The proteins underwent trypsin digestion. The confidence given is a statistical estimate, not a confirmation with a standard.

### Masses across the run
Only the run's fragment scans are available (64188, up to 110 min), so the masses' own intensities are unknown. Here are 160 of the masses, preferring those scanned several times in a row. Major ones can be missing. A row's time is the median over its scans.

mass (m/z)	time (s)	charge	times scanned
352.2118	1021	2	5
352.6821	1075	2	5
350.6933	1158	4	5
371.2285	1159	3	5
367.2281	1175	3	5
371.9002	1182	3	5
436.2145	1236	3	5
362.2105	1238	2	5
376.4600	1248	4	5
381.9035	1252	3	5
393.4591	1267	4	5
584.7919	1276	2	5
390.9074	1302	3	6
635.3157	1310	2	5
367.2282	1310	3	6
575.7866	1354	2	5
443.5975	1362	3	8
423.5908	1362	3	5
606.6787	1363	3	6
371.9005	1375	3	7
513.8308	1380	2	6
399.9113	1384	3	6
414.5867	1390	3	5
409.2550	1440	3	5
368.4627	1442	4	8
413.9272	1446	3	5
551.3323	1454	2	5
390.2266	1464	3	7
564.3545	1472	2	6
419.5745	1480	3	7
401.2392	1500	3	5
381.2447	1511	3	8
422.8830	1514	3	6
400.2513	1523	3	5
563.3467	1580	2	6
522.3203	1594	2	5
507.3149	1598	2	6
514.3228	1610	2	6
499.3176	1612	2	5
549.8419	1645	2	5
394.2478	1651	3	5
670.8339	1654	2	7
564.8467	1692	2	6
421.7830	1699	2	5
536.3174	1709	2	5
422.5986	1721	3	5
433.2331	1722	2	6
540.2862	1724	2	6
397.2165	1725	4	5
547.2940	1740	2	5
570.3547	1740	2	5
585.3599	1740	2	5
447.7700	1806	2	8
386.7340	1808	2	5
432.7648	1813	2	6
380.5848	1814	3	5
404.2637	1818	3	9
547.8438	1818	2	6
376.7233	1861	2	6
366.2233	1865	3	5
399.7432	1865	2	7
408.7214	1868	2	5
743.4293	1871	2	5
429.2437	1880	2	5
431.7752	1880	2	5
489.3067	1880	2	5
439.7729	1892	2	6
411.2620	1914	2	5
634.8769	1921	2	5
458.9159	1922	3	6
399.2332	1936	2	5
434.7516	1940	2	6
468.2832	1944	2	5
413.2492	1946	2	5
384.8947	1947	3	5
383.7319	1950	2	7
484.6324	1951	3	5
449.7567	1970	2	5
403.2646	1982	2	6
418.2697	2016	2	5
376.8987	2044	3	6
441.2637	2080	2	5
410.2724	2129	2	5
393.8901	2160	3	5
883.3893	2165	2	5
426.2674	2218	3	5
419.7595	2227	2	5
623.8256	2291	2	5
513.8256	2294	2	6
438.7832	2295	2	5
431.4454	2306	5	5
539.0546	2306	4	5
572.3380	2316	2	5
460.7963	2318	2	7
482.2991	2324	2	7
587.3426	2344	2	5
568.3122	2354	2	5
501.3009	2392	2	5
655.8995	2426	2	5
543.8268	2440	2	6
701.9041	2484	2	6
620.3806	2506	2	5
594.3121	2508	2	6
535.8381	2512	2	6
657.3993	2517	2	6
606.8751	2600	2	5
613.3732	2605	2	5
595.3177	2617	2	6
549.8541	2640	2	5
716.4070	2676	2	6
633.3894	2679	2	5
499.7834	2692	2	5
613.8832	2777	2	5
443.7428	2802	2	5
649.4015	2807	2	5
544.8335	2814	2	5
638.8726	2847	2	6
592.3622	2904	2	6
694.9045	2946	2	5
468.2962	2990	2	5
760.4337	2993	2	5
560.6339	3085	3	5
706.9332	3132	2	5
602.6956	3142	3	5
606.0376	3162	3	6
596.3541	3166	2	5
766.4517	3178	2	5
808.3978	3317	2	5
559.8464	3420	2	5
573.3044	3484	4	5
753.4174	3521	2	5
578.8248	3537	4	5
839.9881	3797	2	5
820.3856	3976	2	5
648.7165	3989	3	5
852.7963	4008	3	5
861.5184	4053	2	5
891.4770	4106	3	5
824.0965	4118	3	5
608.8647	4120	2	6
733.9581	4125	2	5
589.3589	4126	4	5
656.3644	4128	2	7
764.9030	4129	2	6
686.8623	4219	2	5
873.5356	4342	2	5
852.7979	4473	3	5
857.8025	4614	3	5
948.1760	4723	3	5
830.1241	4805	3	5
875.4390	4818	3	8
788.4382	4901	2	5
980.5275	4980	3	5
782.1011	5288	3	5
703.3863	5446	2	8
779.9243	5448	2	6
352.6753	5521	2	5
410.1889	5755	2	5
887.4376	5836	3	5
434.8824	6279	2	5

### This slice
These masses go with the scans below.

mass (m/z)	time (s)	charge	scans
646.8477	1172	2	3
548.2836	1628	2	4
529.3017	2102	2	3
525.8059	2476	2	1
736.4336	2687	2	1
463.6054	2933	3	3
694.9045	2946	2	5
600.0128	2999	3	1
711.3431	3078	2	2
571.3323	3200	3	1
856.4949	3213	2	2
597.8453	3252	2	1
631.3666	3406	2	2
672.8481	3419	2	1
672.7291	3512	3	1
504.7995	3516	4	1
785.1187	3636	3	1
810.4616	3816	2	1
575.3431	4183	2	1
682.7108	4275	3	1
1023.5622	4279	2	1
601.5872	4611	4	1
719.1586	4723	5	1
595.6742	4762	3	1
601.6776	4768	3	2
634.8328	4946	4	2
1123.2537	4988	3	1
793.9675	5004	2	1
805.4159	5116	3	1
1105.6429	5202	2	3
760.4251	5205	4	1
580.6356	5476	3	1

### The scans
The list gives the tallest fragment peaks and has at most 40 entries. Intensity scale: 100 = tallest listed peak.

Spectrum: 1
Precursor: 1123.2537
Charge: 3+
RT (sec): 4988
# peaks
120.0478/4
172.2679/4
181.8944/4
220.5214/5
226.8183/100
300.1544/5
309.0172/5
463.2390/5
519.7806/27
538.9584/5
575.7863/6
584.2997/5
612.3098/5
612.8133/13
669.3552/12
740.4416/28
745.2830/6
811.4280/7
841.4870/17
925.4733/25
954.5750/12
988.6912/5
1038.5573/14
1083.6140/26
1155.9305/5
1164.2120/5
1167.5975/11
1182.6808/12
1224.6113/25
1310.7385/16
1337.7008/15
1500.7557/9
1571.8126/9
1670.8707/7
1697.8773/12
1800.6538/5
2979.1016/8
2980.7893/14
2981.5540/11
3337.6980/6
Peptide candidates:
1) (tmtpro)-YQNTNIEGIYAVGDNTGAVELTPVAVAAGR, almost certain, 99%
Peak labels:
300.1544 → int. IEG
740.4416 → y8
811.4280 → b4
841.4870 → y9
925.4733 → b5
954.5750 → y10
1038.5573 → b6
1083.6140 → y11
1167.5975 → b7
1182.6808 → y12
1224.6113 → b8
1310.7385 → y14
1337.7008 → b9
1500.7557 → b10
1571.8126 → b11
1670.8707 → b12
1697.8773 → y18

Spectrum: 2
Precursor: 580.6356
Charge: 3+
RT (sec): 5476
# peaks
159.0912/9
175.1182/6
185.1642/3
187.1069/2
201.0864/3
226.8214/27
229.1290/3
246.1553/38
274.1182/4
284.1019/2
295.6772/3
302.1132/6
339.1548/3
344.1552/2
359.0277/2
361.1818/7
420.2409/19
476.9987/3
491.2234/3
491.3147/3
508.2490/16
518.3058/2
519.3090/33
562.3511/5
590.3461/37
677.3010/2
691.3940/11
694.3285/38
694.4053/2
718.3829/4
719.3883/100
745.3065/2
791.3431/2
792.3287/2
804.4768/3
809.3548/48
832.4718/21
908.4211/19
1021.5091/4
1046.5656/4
Peptide candidates:
1) (tmtpro)-DVAELVDWFDAR, almost certain, 99%
Peak labels:
159.0912 → immonium W
175.1182 → y1
201.0864 → int. AE
229.1290 → y2-NH3
246.1553 → y2
274.1182 → int. DW-CO
302.1132 → int. DW
339.1548 → y5-NH3(2+)
344.1552 → y3-NH3
361.1818 → y3
420.2409 → b1
491.2234 → y4-NH3
491.3147 → a2
508.2490 → y4
519.3090 → b2
562.3511 → a3
590.3461 → b3
677.3010 → y5-NH3
691.3940 → a4
694.3285 → y5
719.3883 → b4
791.3431 → y6-H2O
792.3287 → y6-NH3
804.4768 → a5
809.3548 → y6
832.4718 → b5
908.4211 → y7
1021.5091 → y8
1046.5656 → b7

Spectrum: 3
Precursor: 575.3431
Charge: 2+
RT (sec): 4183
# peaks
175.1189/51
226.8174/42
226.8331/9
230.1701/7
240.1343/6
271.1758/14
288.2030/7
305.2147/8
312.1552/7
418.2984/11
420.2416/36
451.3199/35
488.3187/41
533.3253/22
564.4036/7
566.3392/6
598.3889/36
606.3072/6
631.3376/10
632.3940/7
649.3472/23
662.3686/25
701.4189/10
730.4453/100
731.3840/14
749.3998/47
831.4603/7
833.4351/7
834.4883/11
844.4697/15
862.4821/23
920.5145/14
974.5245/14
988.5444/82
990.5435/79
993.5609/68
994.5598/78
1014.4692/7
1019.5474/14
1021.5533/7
Peptide candidates:
1) (tmtpro)-DIESILR, almost certain, 98%
Peak labels:
175.1189 → y1
271.1758 → y2-NH3
288.2030 → y2
305.2147 → tag ion
420.2416 → b1
488.3187 → y4
533.3253 → b2
566.3392 → p-H2O(2+)
662.3686 → b3
730.4453 → y6
731.3840 → b4-H2O
749.3998 → b4
834.4883 → a5
844.4697 → b5-H2O
862.4821 → b5

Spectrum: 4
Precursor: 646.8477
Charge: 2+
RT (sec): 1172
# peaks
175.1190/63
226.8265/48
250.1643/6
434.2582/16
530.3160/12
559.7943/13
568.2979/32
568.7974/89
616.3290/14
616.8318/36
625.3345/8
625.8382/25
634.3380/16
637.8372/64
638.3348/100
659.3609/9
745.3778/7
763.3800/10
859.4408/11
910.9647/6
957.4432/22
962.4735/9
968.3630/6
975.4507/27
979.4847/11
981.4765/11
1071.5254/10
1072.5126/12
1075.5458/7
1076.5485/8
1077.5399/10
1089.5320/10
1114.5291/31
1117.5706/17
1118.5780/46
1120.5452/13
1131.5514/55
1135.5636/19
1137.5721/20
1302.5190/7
Peptide candidates:
1) (tmtpro)-EAEEQARR, highly likely, 95%
Peak labels:
175.1190 → y1
434.2582 → b1
530.3160 → y4
559.7943 → b7(2+)
616.3290 → b3-H2O
634.3380 → b3
637.8372 → p-H2O(2+)
638.3348 → p-NH3(2+)
659.3609 → y5
745.3778 → b4-H2O
763.3800 → b4
859.4408 → y7
962.4735 → b6
1118.5780 → b7

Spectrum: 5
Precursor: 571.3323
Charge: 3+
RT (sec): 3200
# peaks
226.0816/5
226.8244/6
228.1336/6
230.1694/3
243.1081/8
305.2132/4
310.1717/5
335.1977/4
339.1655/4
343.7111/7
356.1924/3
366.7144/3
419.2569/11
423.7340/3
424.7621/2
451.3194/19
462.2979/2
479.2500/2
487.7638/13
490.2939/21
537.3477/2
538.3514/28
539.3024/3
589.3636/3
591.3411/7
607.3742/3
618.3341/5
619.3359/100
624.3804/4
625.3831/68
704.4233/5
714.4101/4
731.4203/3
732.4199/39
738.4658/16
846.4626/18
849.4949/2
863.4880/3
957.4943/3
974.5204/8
Peptide candidates:
1) (tmtpro)-NAEINQLSSK(tmtpro), almost certain, 99%
Peak labels:
228.1336 → int. IN
243.1081 → int. NQ
305.2132 → tag ion
356.1924 → int. INQ
419.2569 → b1
424.7621 → y5-H2O(2+)
451.3194 → y1
462.2979 → a2
490.2939 → b2
538.3514 → y2
591.3411 → a3
607.3742 → y3-H2O
619.3359 → b3
625.3831 → y3
704.4233 → a4
714.4101 → b4-H2O
732.4199 → b4
738.4658 → y4
846.4626 → b5
849.4949 → y5-NH3
957.4943 → b6-NH3
974.5204 → b6

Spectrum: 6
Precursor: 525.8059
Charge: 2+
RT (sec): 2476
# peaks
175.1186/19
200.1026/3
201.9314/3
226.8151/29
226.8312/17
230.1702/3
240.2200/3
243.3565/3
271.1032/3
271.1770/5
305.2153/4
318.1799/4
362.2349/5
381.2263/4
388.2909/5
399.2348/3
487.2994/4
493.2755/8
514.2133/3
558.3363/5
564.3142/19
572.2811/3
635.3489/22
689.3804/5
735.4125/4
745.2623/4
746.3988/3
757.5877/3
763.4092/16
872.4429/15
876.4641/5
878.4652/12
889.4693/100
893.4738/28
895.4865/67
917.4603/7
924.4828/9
Peptide candidates:
1) (tmtpro)-GMAAQIR, almost certain, 99%
Peak labels:
175.1186 → y1
271.1770 → y2-NH3
305.2153 → tag ion
362.2349 → b1
399.2348 → y3-NH3
487.2994 → y4
493.2755 → b2
558.3363 → y5
564.3142 → b3
635.3489 → b4
689.3804 → y6
735.4125 → a5
763.4092 → b5

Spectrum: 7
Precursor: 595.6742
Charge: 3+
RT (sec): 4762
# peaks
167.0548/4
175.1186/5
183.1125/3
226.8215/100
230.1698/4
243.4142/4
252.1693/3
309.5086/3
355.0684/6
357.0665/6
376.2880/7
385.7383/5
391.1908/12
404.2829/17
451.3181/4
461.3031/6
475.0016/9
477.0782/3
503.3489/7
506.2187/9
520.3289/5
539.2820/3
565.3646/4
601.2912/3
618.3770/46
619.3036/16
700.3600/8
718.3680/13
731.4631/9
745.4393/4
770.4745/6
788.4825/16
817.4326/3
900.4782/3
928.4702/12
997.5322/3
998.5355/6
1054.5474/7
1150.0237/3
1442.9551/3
Peptide candidates:
1) (tmtpro)-VVDLGPT(-h2o)VVLDSER, highly likely, 90%
Peak labels:
175.1186 → y1
183.1125 → int. T(-h2o)V
376.2880 → a1
391.1908 → y3
404.2829 → b1
503.3489 → b2
506.2187 → y4
601.2912 → y5-H2O
618.3770 → b3
619.3036 → y5
700.3600 → y6-H2O
718.3680 → y6
731.4631 → b4
770.4745 → b5-H2O
788.4825 → b5
817.4326 → y7
900.4782 → y8
997.5322 → y9
1054.5474 → y10

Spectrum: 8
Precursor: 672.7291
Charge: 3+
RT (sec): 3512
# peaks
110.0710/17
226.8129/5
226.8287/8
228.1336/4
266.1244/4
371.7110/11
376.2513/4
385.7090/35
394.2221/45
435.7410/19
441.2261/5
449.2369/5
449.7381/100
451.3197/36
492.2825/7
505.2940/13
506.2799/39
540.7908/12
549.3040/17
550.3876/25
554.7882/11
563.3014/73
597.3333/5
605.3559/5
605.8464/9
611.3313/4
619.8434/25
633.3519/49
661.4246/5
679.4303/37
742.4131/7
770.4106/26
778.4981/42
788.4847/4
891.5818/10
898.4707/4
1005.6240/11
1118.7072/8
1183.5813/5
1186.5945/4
Peptide candidates:
1) (tmtpro)-AEQHQLNIVEVK(tmtpro), almost certain, 99%
Peak labels:
110.0710 → immonium H
228.1336 → int. LN
266.1244 → int. QH
376.2513 → b1
385.7090 → b4(2+)
441.2261 → b5-NH3(2+)
449.7381 → b5(2+)
451.3197 → y1
505.2940 → b2
506.2799 → b6(2+)
550.3876 → y2
554.7882 → b7-NH3(2+)
563.3014 → b7(2+)
605.3559 → a3
611.3313 → b8-NH3(2+)
619.8434 → b8(2+)
633.3519 → b3
661.4246 → y3-H2O
679.4303 → y3
742.4131 → a4
770.4106 → b4
778.4981 → y4
891.5818 → y5
898.4707 → b5
1005.6240 → y6
1118.7072 → y7

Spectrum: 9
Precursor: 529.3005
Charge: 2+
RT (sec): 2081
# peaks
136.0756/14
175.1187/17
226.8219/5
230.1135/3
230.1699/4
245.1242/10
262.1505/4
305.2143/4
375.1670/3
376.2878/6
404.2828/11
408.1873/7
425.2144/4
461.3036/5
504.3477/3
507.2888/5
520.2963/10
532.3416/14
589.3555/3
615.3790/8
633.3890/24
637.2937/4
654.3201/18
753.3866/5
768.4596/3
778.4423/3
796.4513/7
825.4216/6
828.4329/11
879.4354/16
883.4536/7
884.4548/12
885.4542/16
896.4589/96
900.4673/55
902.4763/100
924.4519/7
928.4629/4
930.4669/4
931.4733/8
Peptide candidates:
1) (tmtpro)-VGATYSR, almost certain, 99%
Peak labels:
136.0756 → immonium Y
175.1187 → y1
230.1135 → int. GAT
245.1242 → y2-NH3
262.1505 → y2
305.2143 → tag ion
376.2878 → a1
404.2828 → b1
408.1873 → y3-NH3
425.2144 → y3
461.3036 → b2
504.3477 → a3
520.2963 → p-H2O(2+)
532.3416 → b3
615.3790 → b4-H2O
633.3890 → b4
637.2937 → y6-NH3
654.3201 → y6
768.4596 → a5
778.4423 → b5-H2O
796.4513 → b5

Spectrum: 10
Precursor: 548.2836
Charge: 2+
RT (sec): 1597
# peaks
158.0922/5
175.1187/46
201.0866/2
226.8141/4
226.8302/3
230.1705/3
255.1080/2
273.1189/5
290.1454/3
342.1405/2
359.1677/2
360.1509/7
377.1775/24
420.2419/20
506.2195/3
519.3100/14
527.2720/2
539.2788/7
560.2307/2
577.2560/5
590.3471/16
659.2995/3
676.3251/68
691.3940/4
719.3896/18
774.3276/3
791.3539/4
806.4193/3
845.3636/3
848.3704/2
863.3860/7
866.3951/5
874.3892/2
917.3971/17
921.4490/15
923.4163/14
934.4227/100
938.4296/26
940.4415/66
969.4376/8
Peptide candidates:
1) (tmtpro)-DVAESDR, almost certain, 99%
Peak labels:
158.0922 → y1-NH3
175.1187 → y1
201.0866 → int. AE
273.1189 → y2-NH3
290.1454 → y2
359.1677 → y3-H2O
360.1509 → y3-NH3
377.1775 → y3
420.2419 → b1
506.2195 → y4
519.3100 → b2
539.2788 → p-H2O(2+)
560.2307 → y5-NH3
577.2560 → y5
590.3471 → b3
659.2995 → y6-NH3
676.3251 → y6
691.3940 → a4
719.3896 → b4
806.4193 → b5
921.4490 → b6

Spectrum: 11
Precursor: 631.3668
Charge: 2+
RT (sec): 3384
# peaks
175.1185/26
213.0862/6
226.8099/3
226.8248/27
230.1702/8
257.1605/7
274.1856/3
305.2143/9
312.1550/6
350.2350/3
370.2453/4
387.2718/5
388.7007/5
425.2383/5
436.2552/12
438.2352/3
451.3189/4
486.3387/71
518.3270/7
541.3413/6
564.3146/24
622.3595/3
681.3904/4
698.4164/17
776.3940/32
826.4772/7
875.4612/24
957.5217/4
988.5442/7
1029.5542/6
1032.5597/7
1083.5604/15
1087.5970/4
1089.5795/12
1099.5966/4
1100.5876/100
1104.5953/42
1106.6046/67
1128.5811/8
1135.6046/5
Peptide candidates:
1) (tmtpro)-MQPDVIVR, almost certain, 99%
Peak labels:
175.1185 → y1
213.0862 → int. PD
257.1605 → y2-NH3
274.1856 → y2
305.2143 → tag ion
312.1550 → int. PDV
370.2453 → y3-NH3
387.2718 → y3
425.2383 → int. PDVI
436.2552 → b1
486.3387 → y4
564.3146 → b2
622.3595 → p-H2O(2+)
681.3904 → y6-NH3
698.4164 → y6
776.3940 → b4
826.4772 → y7
875.4612 → b5
988.5442 → b6

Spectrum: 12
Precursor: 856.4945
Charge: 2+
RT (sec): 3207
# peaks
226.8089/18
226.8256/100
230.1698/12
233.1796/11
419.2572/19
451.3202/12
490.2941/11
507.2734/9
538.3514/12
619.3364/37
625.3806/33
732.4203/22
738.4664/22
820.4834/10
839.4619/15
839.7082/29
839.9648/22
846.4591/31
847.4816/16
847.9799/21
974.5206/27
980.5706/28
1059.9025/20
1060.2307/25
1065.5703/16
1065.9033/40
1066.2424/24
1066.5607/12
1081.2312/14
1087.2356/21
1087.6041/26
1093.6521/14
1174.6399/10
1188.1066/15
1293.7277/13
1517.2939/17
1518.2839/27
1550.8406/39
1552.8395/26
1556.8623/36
Same neutral mass as scan 5, in a different charge state and at about the same time. Recurring here: scan 5's b3, b4, b5, b6, y1, y2, y3 and y4.
Peptide candidates:
1) (tmtpro)-NAEINQLSSK(tmtpro), almost certain, 99%
Peak labels:
419.2572 → b1
451.3202 → y1
490.2941 → b2
538.3514 → y2
619.3364 → b3
625.3806 → y3
732.4203 → b4
738.4664 → y4
846.4591 → b5
847.4816 → p-H2O(2+)
847.9799 → p-NH3(2+)
974.5206 → b6
980.5706 → y6
1087.6041 → b7
1093.6521 → y7
1174.6399 → b8
1293.7277 → y9

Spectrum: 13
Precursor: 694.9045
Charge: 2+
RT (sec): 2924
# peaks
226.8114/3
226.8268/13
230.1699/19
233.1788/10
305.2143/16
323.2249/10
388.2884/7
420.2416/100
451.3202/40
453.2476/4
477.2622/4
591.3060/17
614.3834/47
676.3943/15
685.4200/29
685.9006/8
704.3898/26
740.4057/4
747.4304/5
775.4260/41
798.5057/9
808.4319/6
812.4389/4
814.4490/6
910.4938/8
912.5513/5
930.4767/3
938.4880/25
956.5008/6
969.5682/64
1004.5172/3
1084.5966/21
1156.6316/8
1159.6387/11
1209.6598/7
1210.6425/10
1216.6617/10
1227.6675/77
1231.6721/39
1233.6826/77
Peptide candidates:
1) (tmtpro)-N(deam)GNLAYK(tmtpro), almost certain, 99%
Peak labels:
305.2143 → tag ion
420.2416 → b1
451.3202 → y1
477.2622 → b2
591.3060 → b3
614.3834 → y2
676.3943 → a4
685.4200 → y3
685.9006 → p-H2O(2+)
704.3898 → b4
747.4304 → a5
775.4260 → b5
798.5057 → y4
910.4938 → a6
912.5513 → y5
938.4880 → b6
969.5682 → y6

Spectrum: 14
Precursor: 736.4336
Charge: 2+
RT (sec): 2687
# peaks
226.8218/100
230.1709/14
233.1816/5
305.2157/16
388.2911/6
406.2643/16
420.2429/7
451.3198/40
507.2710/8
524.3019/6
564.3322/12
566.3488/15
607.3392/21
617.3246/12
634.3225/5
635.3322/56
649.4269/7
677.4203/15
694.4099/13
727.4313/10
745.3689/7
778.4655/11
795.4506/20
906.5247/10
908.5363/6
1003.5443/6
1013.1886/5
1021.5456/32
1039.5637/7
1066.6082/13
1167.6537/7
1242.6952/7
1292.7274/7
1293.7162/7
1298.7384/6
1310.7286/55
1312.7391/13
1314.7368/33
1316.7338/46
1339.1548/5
Peptide candidates:
1) (tmtpro)-TGTLTQDK(tmtpro), almost certain, 99%
Peak labels:
305.2157 → tag ion
406.2643 → b1
451.3198 → y1
564.3322 → b3
566.3488 → y2
677.4203 → b4
694.4099 → y3
727.4313 → p-H2O(2+)
778.4655 → b5
795.4506 → y4
906.5247 → b6
908.5363 → y5
1003.5443 → b7-H2O
1021.5456 → b7
1066.6082 → y7

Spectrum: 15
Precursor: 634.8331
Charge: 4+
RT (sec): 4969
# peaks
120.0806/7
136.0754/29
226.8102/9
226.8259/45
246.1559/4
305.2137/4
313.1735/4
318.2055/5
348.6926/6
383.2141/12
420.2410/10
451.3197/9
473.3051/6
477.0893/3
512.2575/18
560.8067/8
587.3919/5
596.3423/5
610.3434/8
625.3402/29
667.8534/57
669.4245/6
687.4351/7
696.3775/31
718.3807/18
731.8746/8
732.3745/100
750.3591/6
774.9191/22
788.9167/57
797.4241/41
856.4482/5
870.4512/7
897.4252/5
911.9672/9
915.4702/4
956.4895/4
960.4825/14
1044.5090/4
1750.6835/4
Peptide candidates:
1) (tmtpro)-N(deam)AFRPQTVDELYTALEHAR, almost certain, 98%
Peak labels:
120.0806 → immonium F
136.0754 → immonium Y
246.1559 → y2
305.2137 → tag ion
313.1735 → y5(2+)
348.6926 → y6(2+)
383.2141 → y3
420.2410 → b1
512.2575 → y4
560.8067 → b7(2+)
610.3434 → b8(2+)
625.3402 → y5
667.8534 → b9(2+)
696.3775 → y6
732.3745 → b10(2+)
788.9167 → b11(2+)
797.4241 → y7
870.4512 → b12(2+)
911.9672 → b13-H2O(2+)
956.4895 → b14(2+)
960.4825 → y8

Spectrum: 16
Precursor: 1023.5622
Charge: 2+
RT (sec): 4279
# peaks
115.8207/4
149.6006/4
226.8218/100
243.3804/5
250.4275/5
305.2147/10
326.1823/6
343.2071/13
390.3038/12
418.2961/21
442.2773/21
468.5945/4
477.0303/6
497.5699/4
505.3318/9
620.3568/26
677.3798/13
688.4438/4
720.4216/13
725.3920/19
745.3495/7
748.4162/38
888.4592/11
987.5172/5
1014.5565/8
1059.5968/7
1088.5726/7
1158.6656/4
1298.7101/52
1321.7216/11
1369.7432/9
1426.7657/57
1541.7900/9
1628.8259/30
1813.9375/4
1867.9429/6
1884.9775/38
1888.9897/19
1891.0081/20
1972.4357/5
Peptide candidates:
1) (tmtpro)-LSDGAPLTVYPGEVPAR, almost certain, 99%
Peak labels:
305.2147 → tag ion
326.1823 → y3-NH3
343.2071 → y3
390.3038 → a1
418.2961 → b1
442.2773 → y4
505.3318 → b2
620.3568 → b3
677.3798 → b4
720.4216 → a5
725.3920 → y7
748.4162 → b5
888.4592 → y8
987.5172 → y9
1014.5565 → p-H2O(2+)
1059.5968 → b8
1088.5726 → y10
1158.6656 → b9
1298.7101 → y12
1321.7216 → b10
1369.7432 → y13
1426.7657 → y14
1541.7900 → y15
1628.8259 → y16

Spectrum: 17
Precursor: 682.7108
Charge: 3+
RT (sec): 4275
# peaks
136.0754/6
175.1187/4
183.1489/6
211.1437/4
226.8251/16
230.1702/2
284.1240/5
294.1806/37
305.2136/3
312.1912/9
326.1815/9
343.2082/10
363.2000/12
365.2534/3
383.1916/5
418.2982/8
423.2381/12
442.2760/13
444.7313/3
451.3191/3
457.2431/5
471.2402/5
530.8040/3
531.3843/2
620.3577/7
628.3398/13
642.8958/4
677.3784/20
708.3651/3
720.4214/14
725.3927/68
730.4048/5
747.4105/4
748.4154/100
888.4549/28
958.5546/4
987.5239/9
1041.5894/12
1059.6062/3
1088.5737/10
The same neutral mass as scan 16, in a different charge state and at about the same time. Recurring here: that scan's b5, b8, y3, y4, y7, y8, y9 and y10.
Peptide candidates:
1) (tmtpro)-LSDGAPLTVYPGEVPAR, almost certain, 99%
Peak labels:
136.0754 → immonium Y
175.1187 → y1
183.1489 → int. PL-CO
211.1437 → int. PL
284.1240 → int. PGE
294.1806 → int. PLT-H2O
305.2136 → tag ion
312.1912 → int. PLT
326.1815 → y3-NH3
343.2082 → y3
363.2000 → y7(2+)
383.1916 → int. PGEV
418.2982 → b1
442.2760 → y4
444.7313 → y8(2+)
620.3577 → b3
628.3398 → y6
677.3784 → b4
708.3651 → y7-NH3
720.4214 → a5
725.3927 → y7
730.4048 → b5-H2O
748.4154 → b5
888.4549 → y8
958.5546 → b7
987.5239 → y9
1041.5894 → b8-H2O
1059.6062 → b8
1088.5737 → y10

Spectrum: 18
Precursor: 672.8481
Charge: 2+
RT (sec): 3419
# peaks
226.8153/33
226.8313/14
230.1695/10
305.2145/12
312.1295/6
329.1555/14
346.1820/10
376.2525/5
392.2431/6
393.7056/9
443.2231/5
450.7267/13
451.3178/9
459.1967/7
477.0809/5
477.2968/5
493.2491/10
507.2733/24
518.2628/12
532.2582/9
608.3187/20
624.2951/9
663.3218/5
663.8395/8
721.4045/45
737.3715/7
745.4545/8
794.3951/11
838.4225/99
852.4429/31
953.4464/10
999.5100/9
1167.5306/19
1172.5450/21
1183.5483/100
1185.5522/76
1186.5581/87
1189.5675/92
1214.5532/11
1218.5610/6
Peptide candidates:
1) (tmtpro)-SDTLMFNGR, almost certain, 99%
Peak labels:
305.2145 → tag ion
329.1555 → y3-NH3
346.1820 → y3
392.2431 → b1
493.2491 → y4
507.2733 → b2
608.3187 → b3
624.2951 → y5
663.8395 → p-H2O(2+)
721.4045 → b4
737.3715 → y6
838.4225 → y7
852.4429 → b5
953.4464 → y8
999.5100 → b6

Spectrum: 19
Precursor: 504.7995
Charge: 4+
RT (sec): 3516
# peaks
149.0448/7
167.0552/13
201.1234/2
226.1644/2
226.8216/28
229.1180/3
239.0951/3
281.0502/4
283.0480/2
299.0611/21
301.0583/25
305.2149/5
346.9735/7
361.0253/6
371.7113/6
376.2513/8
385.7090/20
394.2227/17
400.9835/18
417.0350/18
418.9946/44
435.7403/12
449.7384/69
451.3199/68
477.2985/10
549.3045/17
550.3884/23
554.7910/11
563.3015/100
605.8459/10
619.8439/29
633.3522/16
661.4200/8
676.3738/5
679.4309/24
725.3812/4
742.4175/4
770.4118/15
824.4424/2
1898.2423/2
The same neutral mass as scan 8, at another charge and at about the same time. The peaks in common include scan 8's b4, b4(2+), b5(2+), b7(2+), b8(2+), y1, y2 and y3.
Peptide candidates:
1) (tmtpro)-AEQHQLNIVEVK(tmtpro), almost certain, 99%
Peak labels:
201.1234 → int. VE-CO
226.1644 → y1(2+)
229.1180 → int. VE
305.2149 → tag ion
376.2513 → b1
385.7090 → b4(2+)
449.7384 → b5(2+)
451.3199 → y1
477.2985 → a2
550.3884 → y2
554.7910 → b7-NH3(2+)
563.3015 → b7(2+)
619.8439 → b8(2+)
633.3522 → b3
661.4200 → y3-H2O
679.4309 → y3
725.3812 → b10-NH3(2+)
742.4175 → a4
770.4118 → b4

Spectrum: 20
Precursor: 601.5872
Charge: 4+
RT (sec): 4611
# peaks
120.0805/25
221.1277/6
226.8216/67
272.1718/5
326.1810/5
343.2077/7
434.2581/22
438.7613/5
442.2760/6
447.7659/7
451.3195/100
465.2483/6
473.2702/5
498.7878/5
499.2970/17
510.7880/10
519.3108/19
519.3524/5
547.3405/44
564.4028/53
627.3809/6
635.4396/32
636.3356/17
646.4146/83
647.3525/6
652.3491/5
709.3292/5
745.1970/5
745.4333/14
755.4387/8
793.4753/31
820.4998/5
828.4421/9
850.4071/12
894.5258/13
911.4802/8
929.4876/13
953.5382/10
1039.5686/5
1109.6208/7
Peptide candidates:
1) (tmtpro)-EIVFTSGATESDNLAIK(tmtpro), almost certain, 99%
Peak labels:
120.0805 → immonium F
434.2581 → b1
451.3195 → y1
547.3405 → b2
564.4028 → y2
635.4396 → y3
646.4146 → b3
793.4753 → b4
894.5258 → b5
1109.6208 → b8

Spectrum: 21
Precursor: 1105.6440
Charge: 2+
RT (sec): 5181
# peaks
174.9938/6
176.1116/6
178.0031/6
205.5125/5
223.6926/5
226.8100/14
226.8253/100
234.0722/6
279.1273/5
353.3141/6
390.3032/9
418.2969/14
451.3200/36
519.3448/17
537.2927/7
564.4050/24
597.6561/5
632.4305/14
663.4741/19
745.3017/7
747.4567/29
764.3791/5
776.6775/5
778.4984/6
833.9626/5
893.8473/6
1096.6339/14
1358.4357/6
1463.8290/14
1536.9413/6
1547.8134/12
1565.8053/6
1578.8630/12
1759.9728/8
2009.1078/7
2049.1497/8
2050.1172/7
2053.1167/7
Peptide candidates:
1) (tmtpro)-LTLN(deam)GDTAVELDVLK(tmtpro), almost certain, 99%
Peak labels:
390.3032 → a1
418.2969 → b1
451.3200 → y1
519.3448 → b2
564.4050 → y2
632.4305 → b3
663.4741 → y3
747.4567 → b4
778.4984 → y4
1096.6339 → p-H2O(2+)
1463.8290 → y11
1547.8134 → b12
1578.8630 → y12
1759.9728 → b14

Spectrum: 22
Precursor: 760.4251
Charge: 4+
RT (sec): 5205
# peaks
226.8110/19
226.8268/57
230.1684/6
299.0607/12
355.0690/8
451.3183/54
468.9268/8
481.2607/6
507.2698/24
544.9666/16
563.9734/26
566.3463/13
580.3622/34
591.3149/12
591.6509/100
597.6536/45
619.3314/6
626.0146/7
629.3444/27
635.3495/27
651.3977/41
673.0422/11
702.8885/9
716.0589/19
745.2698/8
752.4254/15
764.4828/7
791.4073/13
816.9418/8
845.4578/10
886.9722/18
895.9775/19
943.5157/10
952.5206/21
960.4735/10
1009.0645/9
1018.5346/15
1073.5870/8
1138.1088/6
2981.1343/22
Peptide candidates:
1) (tmtpro)-AQDK(tmtpro)HSEDLGTLLEELAEK(tmtpro), almost certain, 99%
Peak labels:
451.3183 → y1
468.9268 → b7(3+)
507.2698 → b8(3+)
544.9666 → b9(3+)
563.9734 → b10(3+)
580.3622 → y2
597.6536 → b11(3+)
619.3314 → b3
635.3495 → b12(3+)
651.3977 → y3
673.0422 → b13(3+)
702.8885 → b7(2+)
716.0589 → b14(3+)
764.4828 → y4
816.9418 → b9(2+)
845.4578 → b10(2+)
886.9722 → b11-H2O(2+)
895.9775 → b11(2+)
943.5157 → b12-H2O(2+)
952.5206 → b12(2+)
1009.0645 → b13(2+)
1073.5870 → b14(2+)
1138.1088 → b15(2+)

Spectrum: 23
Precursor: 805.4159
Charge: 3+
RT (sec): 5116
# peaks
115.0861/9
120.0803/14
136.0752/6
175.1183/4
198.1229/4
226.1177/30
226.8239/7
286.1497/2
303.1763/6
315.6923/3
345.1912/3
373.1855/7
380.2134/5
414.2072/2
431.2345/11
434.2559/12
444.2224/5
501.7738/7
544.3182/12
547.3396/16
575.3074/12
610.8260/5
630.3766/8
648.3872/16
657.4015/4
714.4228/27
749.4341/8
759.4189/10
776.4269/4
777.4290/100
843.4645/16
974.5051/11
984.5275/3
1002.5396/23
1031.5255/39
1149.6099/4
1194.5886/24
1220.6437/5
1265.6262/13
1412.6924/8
Peptide candidates:
1) (tmtpro)-EITEPQFAYGMEGLLQQR, almost certain, 99%
Peak labels:
120.0803 → immonium F
136.0752 → immonium Y
175.1183 → y1
198.1229 → int. PQ-CO
226.1177 → int. PQ
286.1497 → y2-NH3
303.1763 → y2
373.1855 → int. PQF
414.2072 → y3-NH3
431.2345 → y3
434.2559 → b1
444.2224 → int. PQFA
544.3182 → y4
547.3396 → b2
630.3766 → b3-H2O
648.3872 → b3
657.4015 → y5
714.4228 → y6
749.4341 → a4
759.4189 → b4-H2O
777.4290 → b4
843.4645 → y7
974.5051 → y8
984.5275 → b6-H2O
1002.5396 → b6
1031.5255 → y9
1149.6099 → b7
1194.5886 → y10
1220.6437 → b8
1265.6262 → y11
1412.6924 → y12

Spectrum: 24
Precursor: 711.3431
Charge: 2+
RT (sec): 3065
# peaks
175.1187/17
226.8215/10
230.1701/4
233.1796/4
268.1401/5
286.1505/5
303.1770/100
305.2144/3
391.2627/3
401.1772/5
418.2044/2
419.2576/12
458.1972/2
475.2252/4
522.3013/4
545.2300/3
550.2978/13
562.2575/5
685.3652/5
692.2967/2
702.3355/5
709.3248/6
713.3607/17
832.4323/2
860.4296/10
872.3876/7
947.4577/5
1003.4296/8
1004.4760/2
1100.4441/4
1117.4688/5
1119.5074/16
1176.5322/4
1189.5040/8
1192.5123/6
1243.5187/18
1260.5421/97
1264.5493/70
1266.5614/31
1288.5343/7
Peptide candidates:
1) (tmtpro)-NMYFSGDGAR, almost certain, 99%
Peak labels:
175.1187 → y1
286.1505 → y3-NH3
303.1770 → y3
305.2144 → tag ion
391.2627 → a1
401.1772 → y4-NH3
418.2044 → y4
419.2576 → b1
458.1972 → y5-NH3
475.2252 → y5
522.3013 → a2
545.2300 → y6-NH3
550.2978 → b2
562.2575 → y6
685.3652 → a3
692.2967 → y7-NH3
702.3355 → p-H2O(2+)
709.3248 → y7
713.3607 → b3
832.4323 → a4
860.4296 → b4
872.3876 → y8
947.4577 → b5
1003.4296 → y9
1004.4760 → b6
1119.5074 → b7
1176.5322 → b8

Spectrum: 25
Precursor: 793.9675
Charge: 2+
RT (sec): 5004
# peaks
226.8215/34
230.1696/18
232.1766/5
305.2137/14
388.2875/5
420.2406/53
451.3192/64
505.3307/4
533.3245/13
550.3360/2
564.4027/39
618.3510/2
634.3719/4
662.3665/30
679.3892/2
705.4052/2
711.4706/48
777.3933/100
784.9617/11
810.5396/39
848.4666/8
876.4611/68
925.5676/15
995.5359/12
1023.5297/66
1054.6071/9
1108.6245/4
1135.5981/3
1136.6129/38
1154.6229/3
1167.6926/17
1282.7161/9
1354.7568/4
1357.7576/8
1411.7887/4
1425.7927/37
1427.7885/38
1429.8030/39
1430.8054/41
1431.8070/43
Peptide candidates:
1) (tmtpro)-DLEDVFLK(tmtpro), almost certain, 99%
Peak labels:
305.2137 → tag ion
420.2406 → b1
451.3192 → y1
505.3307 → a2
533.3245 → b2
564.4027 → y2
634.3719 → a3
662.3665 → b3
711.4706 → y3
777.3933 → b4
784.9617 → p-H2O(2+)
810.5396 → y4
848.4666 → a5
876.4611 → b5
925.5676 → y5
995.5359 → a6
1023.5297 → b6
1054.6071 → y6
1108.6245 → a7
1136.6129 → b7
1167.6926 → y7

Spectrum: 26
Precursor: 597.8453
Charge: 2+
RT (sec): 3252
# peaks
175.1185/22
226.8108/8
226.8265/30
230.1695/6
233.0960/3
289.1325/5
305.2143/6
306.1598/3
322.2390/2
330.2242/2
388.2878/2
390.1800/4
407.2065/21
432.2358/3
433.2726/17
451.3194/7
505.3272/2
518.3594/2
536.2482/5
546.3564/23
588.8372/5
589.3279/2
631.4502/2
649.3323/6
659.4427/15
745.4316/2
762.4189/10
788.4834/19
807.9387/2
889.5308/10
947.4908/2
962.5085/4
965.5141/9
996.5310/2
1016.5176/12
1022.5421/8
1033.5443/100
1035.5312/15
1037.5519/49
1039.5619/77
Peptide candidates:
1) (tmtpro)-QIIETMR, almost certain, 99%
Peak labels:
175.1185 → y1
289.1325 → y2-NH3
305.2143 → tag ion
306.1598 → y2
390.1800 → y3-NH3
407.2065 → y3
433.2726 → b1
518.3594 → a2
536.2482 → y4
546.3564 → b2
588.8372 → p-H2O(2+)
589.3279 → p-NH3(2+)
631.4502 → a3
649.3323 → y5
659.4427 → b3
762.4189 → y6
788.4834 → b4
889.5308 → b5

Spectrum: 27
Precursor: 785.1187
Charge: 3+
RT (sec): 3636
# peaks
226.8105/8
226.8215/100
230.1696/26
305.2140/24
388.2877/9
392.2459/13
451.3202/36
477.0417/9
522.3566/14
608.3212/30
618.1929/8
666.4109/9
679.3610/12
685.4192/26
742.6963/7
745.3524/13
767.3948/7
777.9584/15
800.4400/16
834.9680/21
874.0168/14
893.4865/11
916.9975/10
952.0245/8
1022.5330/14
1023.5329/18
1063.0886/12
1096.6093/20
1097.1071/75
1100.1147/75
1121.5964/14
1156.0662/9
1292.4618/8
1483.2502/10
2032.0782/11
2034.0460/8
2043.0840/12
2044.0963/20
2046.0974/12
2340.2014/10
Peptide candidates:
1) (tmtpro)-STDATLEVK(tmtpro)DYAK(tmtpro), more likely than not, 65%
2) (tmtpro)-STDATIEVK(tmtpro)DYAK(tmtpro), less likely, 35%
I/L variants: identical fragment masses.
Peak labels for the leading candidate:
305.2140 → tag ion
392.2459 → b1
451.3202 → y1
522.3566 → y2
608.3212 → b3
666.4109 → y6(2+)
679.3610 → b4
685.4192 → y3
800.4400 → y4
834.9680 → b10(2+)
893.4865 → b6
952.0245 → b12(2+)
1022.5330 → b7
1121.5964 → b8

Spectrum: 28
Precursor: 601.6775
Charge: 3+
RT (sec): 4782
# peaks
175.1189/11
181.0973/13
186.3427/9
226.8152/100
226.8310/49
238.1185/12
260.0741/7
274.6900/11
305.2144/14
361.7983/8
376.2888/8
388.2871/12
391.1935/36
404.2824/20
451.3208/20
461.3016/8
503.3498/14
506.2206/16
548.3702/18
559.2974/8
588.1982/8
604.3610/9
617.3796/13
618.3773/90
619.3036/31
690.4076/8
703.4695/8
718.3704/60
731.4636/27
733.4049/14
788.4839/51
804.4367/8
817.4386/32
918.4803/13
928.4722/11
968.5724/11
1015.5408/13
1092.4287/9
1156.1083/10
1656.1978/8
Against scan 7, this peptide measures about 18.01 Da heavier. The peaks in common include that scan's b4, b5, y1, y3, y4, y5, y6 and y7. Moved by the same mass: scan 7's y8 to 918.4803, y9 to 1015.5408.
Peptide candidates:
1) (tmtpro)-VVDLGPTVVLDSER, almost certain, 99%
Peak labels:
175.1189 → y1
305.2144 → tag ion
376.2888 → a1
391.1935 → y3
404.2824 → b1
503.3498 → b2
506.2206 → y4
618.3773 → b3
619.3036 → y5
703.4695 → a4
718.3704 → y6
731.4636 → b4
788.4839 → b5
817.4386 → y7
918.4803 → y8
968.5724 → b7-H2O
1015.5408 → y9

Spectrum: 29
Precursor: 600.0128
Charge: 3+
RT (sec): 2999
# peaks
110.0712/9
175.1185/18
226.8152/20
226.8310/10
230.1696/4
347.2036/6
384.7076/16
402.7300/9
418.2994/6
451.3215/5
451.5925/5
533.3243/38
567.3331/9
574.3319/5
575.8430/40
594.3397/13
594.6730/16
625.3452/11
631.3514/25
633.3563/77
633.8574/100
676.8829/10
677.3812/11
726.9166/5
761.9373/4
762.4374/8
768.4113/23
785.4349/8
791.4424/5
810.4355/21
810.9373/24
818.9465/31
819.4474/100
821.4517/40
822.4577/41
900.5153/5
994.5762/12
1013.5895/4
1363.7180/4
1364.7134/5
Peptide candidates:
1) (tmtpro)-IDDRLIHGQVATR, almost certain, 99%
Peak labels:
110.0712 → immonium H
175.1185 → y1
347.2036 → y3
384.7076 → y7(2+)
402.7300 → b4(2+)
418.2994 → b1
533.3243 → b2
567.3331 → y10-NH3(2+)
574.3319 → y5
575.8430 → y10(2+)
594.3397 → p-NH3(3+)
594.6730 → p-NH3(3+) 13C
631.3514 → y6
633.3563 → y11(2+)
633.8574 → y11(2+) 13C
676.8829 → b9(2+)
677.3812 → b9(2+) 13C
761.9373 → b11(2+)
768.4113 → y7
900.5153 → b5-NH3
994.5762 → y9
1013.5895 → b6-NH3
1363.7180 → y12-NH3
1364.7134 → y12-NH3 13C

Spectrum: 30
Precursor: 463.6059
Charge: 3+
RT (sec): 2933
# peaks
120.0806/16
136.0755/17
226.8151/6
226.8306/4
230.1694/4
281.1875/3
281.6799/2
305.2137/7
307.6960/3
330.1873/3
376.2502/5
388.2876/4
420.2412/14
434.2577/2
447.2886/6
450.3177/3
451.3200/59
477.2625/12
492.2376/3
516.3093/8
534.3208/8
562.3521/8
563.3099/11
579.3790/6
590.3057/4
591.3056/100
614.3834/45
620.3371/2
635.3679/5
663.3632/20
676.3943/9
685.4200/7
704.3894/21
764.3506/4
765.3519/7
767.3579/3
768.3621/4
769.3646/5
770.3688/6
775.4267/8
Same neutral mass as scan 13, in a different charge state and at about the same time. Recurring here: that scan's b1, b2, b3, b4, b5, y1, y2 and y3.
Peptide candidates:
1) (tmtpro)-N(deam)GNLAYK(tmtpro), almost certain, 99%
Peak labels:
136.0755 → immonium Y
305.2137 → tag ion
307.6960 → y2(2+)
420.2412 → b1
451.3200 → y1
477.2625 → b2
563.3099 → a3
591.3056 → b3
614.3834 → y2
676.3943 → a4
685.4200 → y3
704.3894 → b4
775.4267 → b5

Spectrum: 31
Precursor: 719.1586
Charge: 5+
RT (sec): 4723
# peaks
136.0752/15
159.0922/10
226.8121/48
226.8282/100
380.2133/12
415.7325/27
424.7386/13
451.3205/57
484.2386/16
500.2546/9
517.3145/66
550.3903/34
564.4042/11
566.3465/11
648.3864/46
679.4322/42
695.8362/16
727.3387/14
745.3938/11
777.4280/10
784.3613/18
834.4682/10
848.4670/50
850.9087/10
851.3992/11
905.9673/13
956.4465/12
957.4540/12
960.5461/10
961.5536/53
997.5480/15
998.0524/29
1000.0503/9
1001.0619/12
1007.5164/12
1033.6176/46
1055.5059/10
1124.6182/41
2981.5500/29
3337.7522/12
Peptide candidates:
1) (tmtpro)-TLEWQTASPPPHDNFSVEPVVTAGPYEYR, about even, 60%
2) anything else, about even, 40%
Peak labels:
136.0752 → immonium Y
159.0922 → immonium W
648.3864 → b3
727.3387 → y5
784.3613 → y6
834.4682 → b4
956.4465 → y8
957.4540 → y8 13C
1055.5059 → y9
Likely co-fragmented peptide: (tmtpro)-EIETALYPGSIEVK(tmtpro), charge 3, m/z 719.75; its peaks: y1 451.3205, y2 550.3903, y3 679.4322, b4 777.4280, b5 848.4670, b6 961.5536, y7 1033.6176, b7 1124.6182

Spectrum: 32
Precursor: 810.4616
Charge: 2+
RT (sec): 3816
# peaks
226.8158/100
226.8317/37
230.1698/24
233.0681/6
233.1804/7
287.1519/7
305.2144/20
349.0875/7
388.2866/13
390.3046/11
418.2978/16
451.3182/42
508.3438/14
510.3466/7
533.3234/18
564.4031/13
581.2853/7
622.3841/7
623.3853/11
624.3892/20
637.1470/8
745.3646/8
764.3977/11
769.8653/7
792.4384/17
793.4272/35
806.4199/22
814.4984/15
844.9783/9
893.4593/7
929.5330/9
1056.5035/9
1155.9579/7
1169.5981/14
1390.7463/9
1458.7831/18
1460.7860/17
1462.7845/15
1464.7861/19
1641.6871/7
Peptide candidates:
1) (tmtpro)-LDASDSYLK(tmtpro), highly likely, 95%
Peak labels:
305.2144 → tag ion
390.3046 → a1
418.2978 → b1
451.3182 → y1
533.3234 → b2
564.4031 → y2
806.4199 → b5
814.4984 → y4
893.4593 → b6
929.5330 → y5
1169.5981 → b8

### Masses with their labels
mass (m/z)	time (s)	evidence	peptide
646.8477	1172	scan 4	(tmtpro)-EAEEQARR
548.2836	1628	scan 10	(tmtpro)-DVAESDR
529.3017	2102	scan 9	(tmtpro)-VGATYSR
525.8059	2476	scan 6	(tmtpro)-GMAAQIR
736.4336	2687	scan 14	(tmtpro)-TGTLTQDK(tmtpro)
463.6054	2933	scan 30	(tmtpro)-N(deam)GNLAYK(tmtpro)
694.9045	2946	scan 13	(tmtpro)-N(deam)GNLAYK(tmtpro)
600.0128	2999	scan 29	(tmtpro)-IDDRLIHGQVATR
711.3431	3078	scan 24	(tmtpro)-NMYFSGDGAR
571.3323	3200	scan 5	(tmtpro)-NAEINQLSSK(tmtpro)
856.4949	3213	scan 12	(tmtpro)-NAEINQLSSK(tmtpro)
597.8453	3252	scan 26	(tmtpro)-QIIETMR
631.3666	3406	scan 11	(tmtpro)-MQPDVIVR
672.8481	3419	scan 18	(tmtpro)-SDTLMFNGR
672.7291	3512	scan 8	(tmtpro)-AEQHQLNIVEVK(tmtpro)
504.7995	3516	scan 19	(tmtpro)-AEQHQLNIVEVK(tmtpro)
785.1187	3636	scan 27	(tmtpro)-STDATLEVK(tmtpro)DYAK(tmtpro) (I or L uncertain)
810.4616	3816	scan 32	(tmtpro)-LDASDSYLK(tmtpro)
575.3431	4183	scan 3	(tmtpro)-DIESILR
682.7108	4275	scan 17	(tmtpro)-LSDGAPLTVYPGEVPAR
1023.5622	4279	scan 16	(tmtpro)-LSDGAPLTVYPGEVPAR
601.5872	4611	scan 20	(tmtpro)-EIVFTSGATESDNLAIK(tmtpro)
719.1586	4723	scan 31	(tmtpro)-TLEWQTASPPPHDNFSVEPVVTAGPYEYR (uncertain)
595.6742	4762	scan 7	(tmtpro)-VVDLGPT(-h2o)VVLDSER
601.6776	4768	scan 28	(tmtpro)-VVDLGPTVVLDSER
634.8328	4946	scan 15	(tmtpro)-N(deam)AFRPQTVDELYTALEHAR
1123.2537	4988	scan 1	(tmtpro)-YQNTNIEGIYAVGDNTGAVELTPVAVAAGR
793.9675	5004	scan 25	(tmtpro)-DLEDVFLK(tmtpro)
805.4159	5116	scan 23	(tmtpro)-EITEPQFAYGMEGLLQQR
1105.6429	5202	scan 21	(tmtpro)-LTLN(deam)GDTAVELDVLK(tmtpro)
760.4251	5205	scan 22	(tmtpro)-AQDK(tmtpro)HSEDLGTLLEELAEK(tmtpro)
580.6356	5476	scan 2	(tmtpro)-DVAELVDWFDAR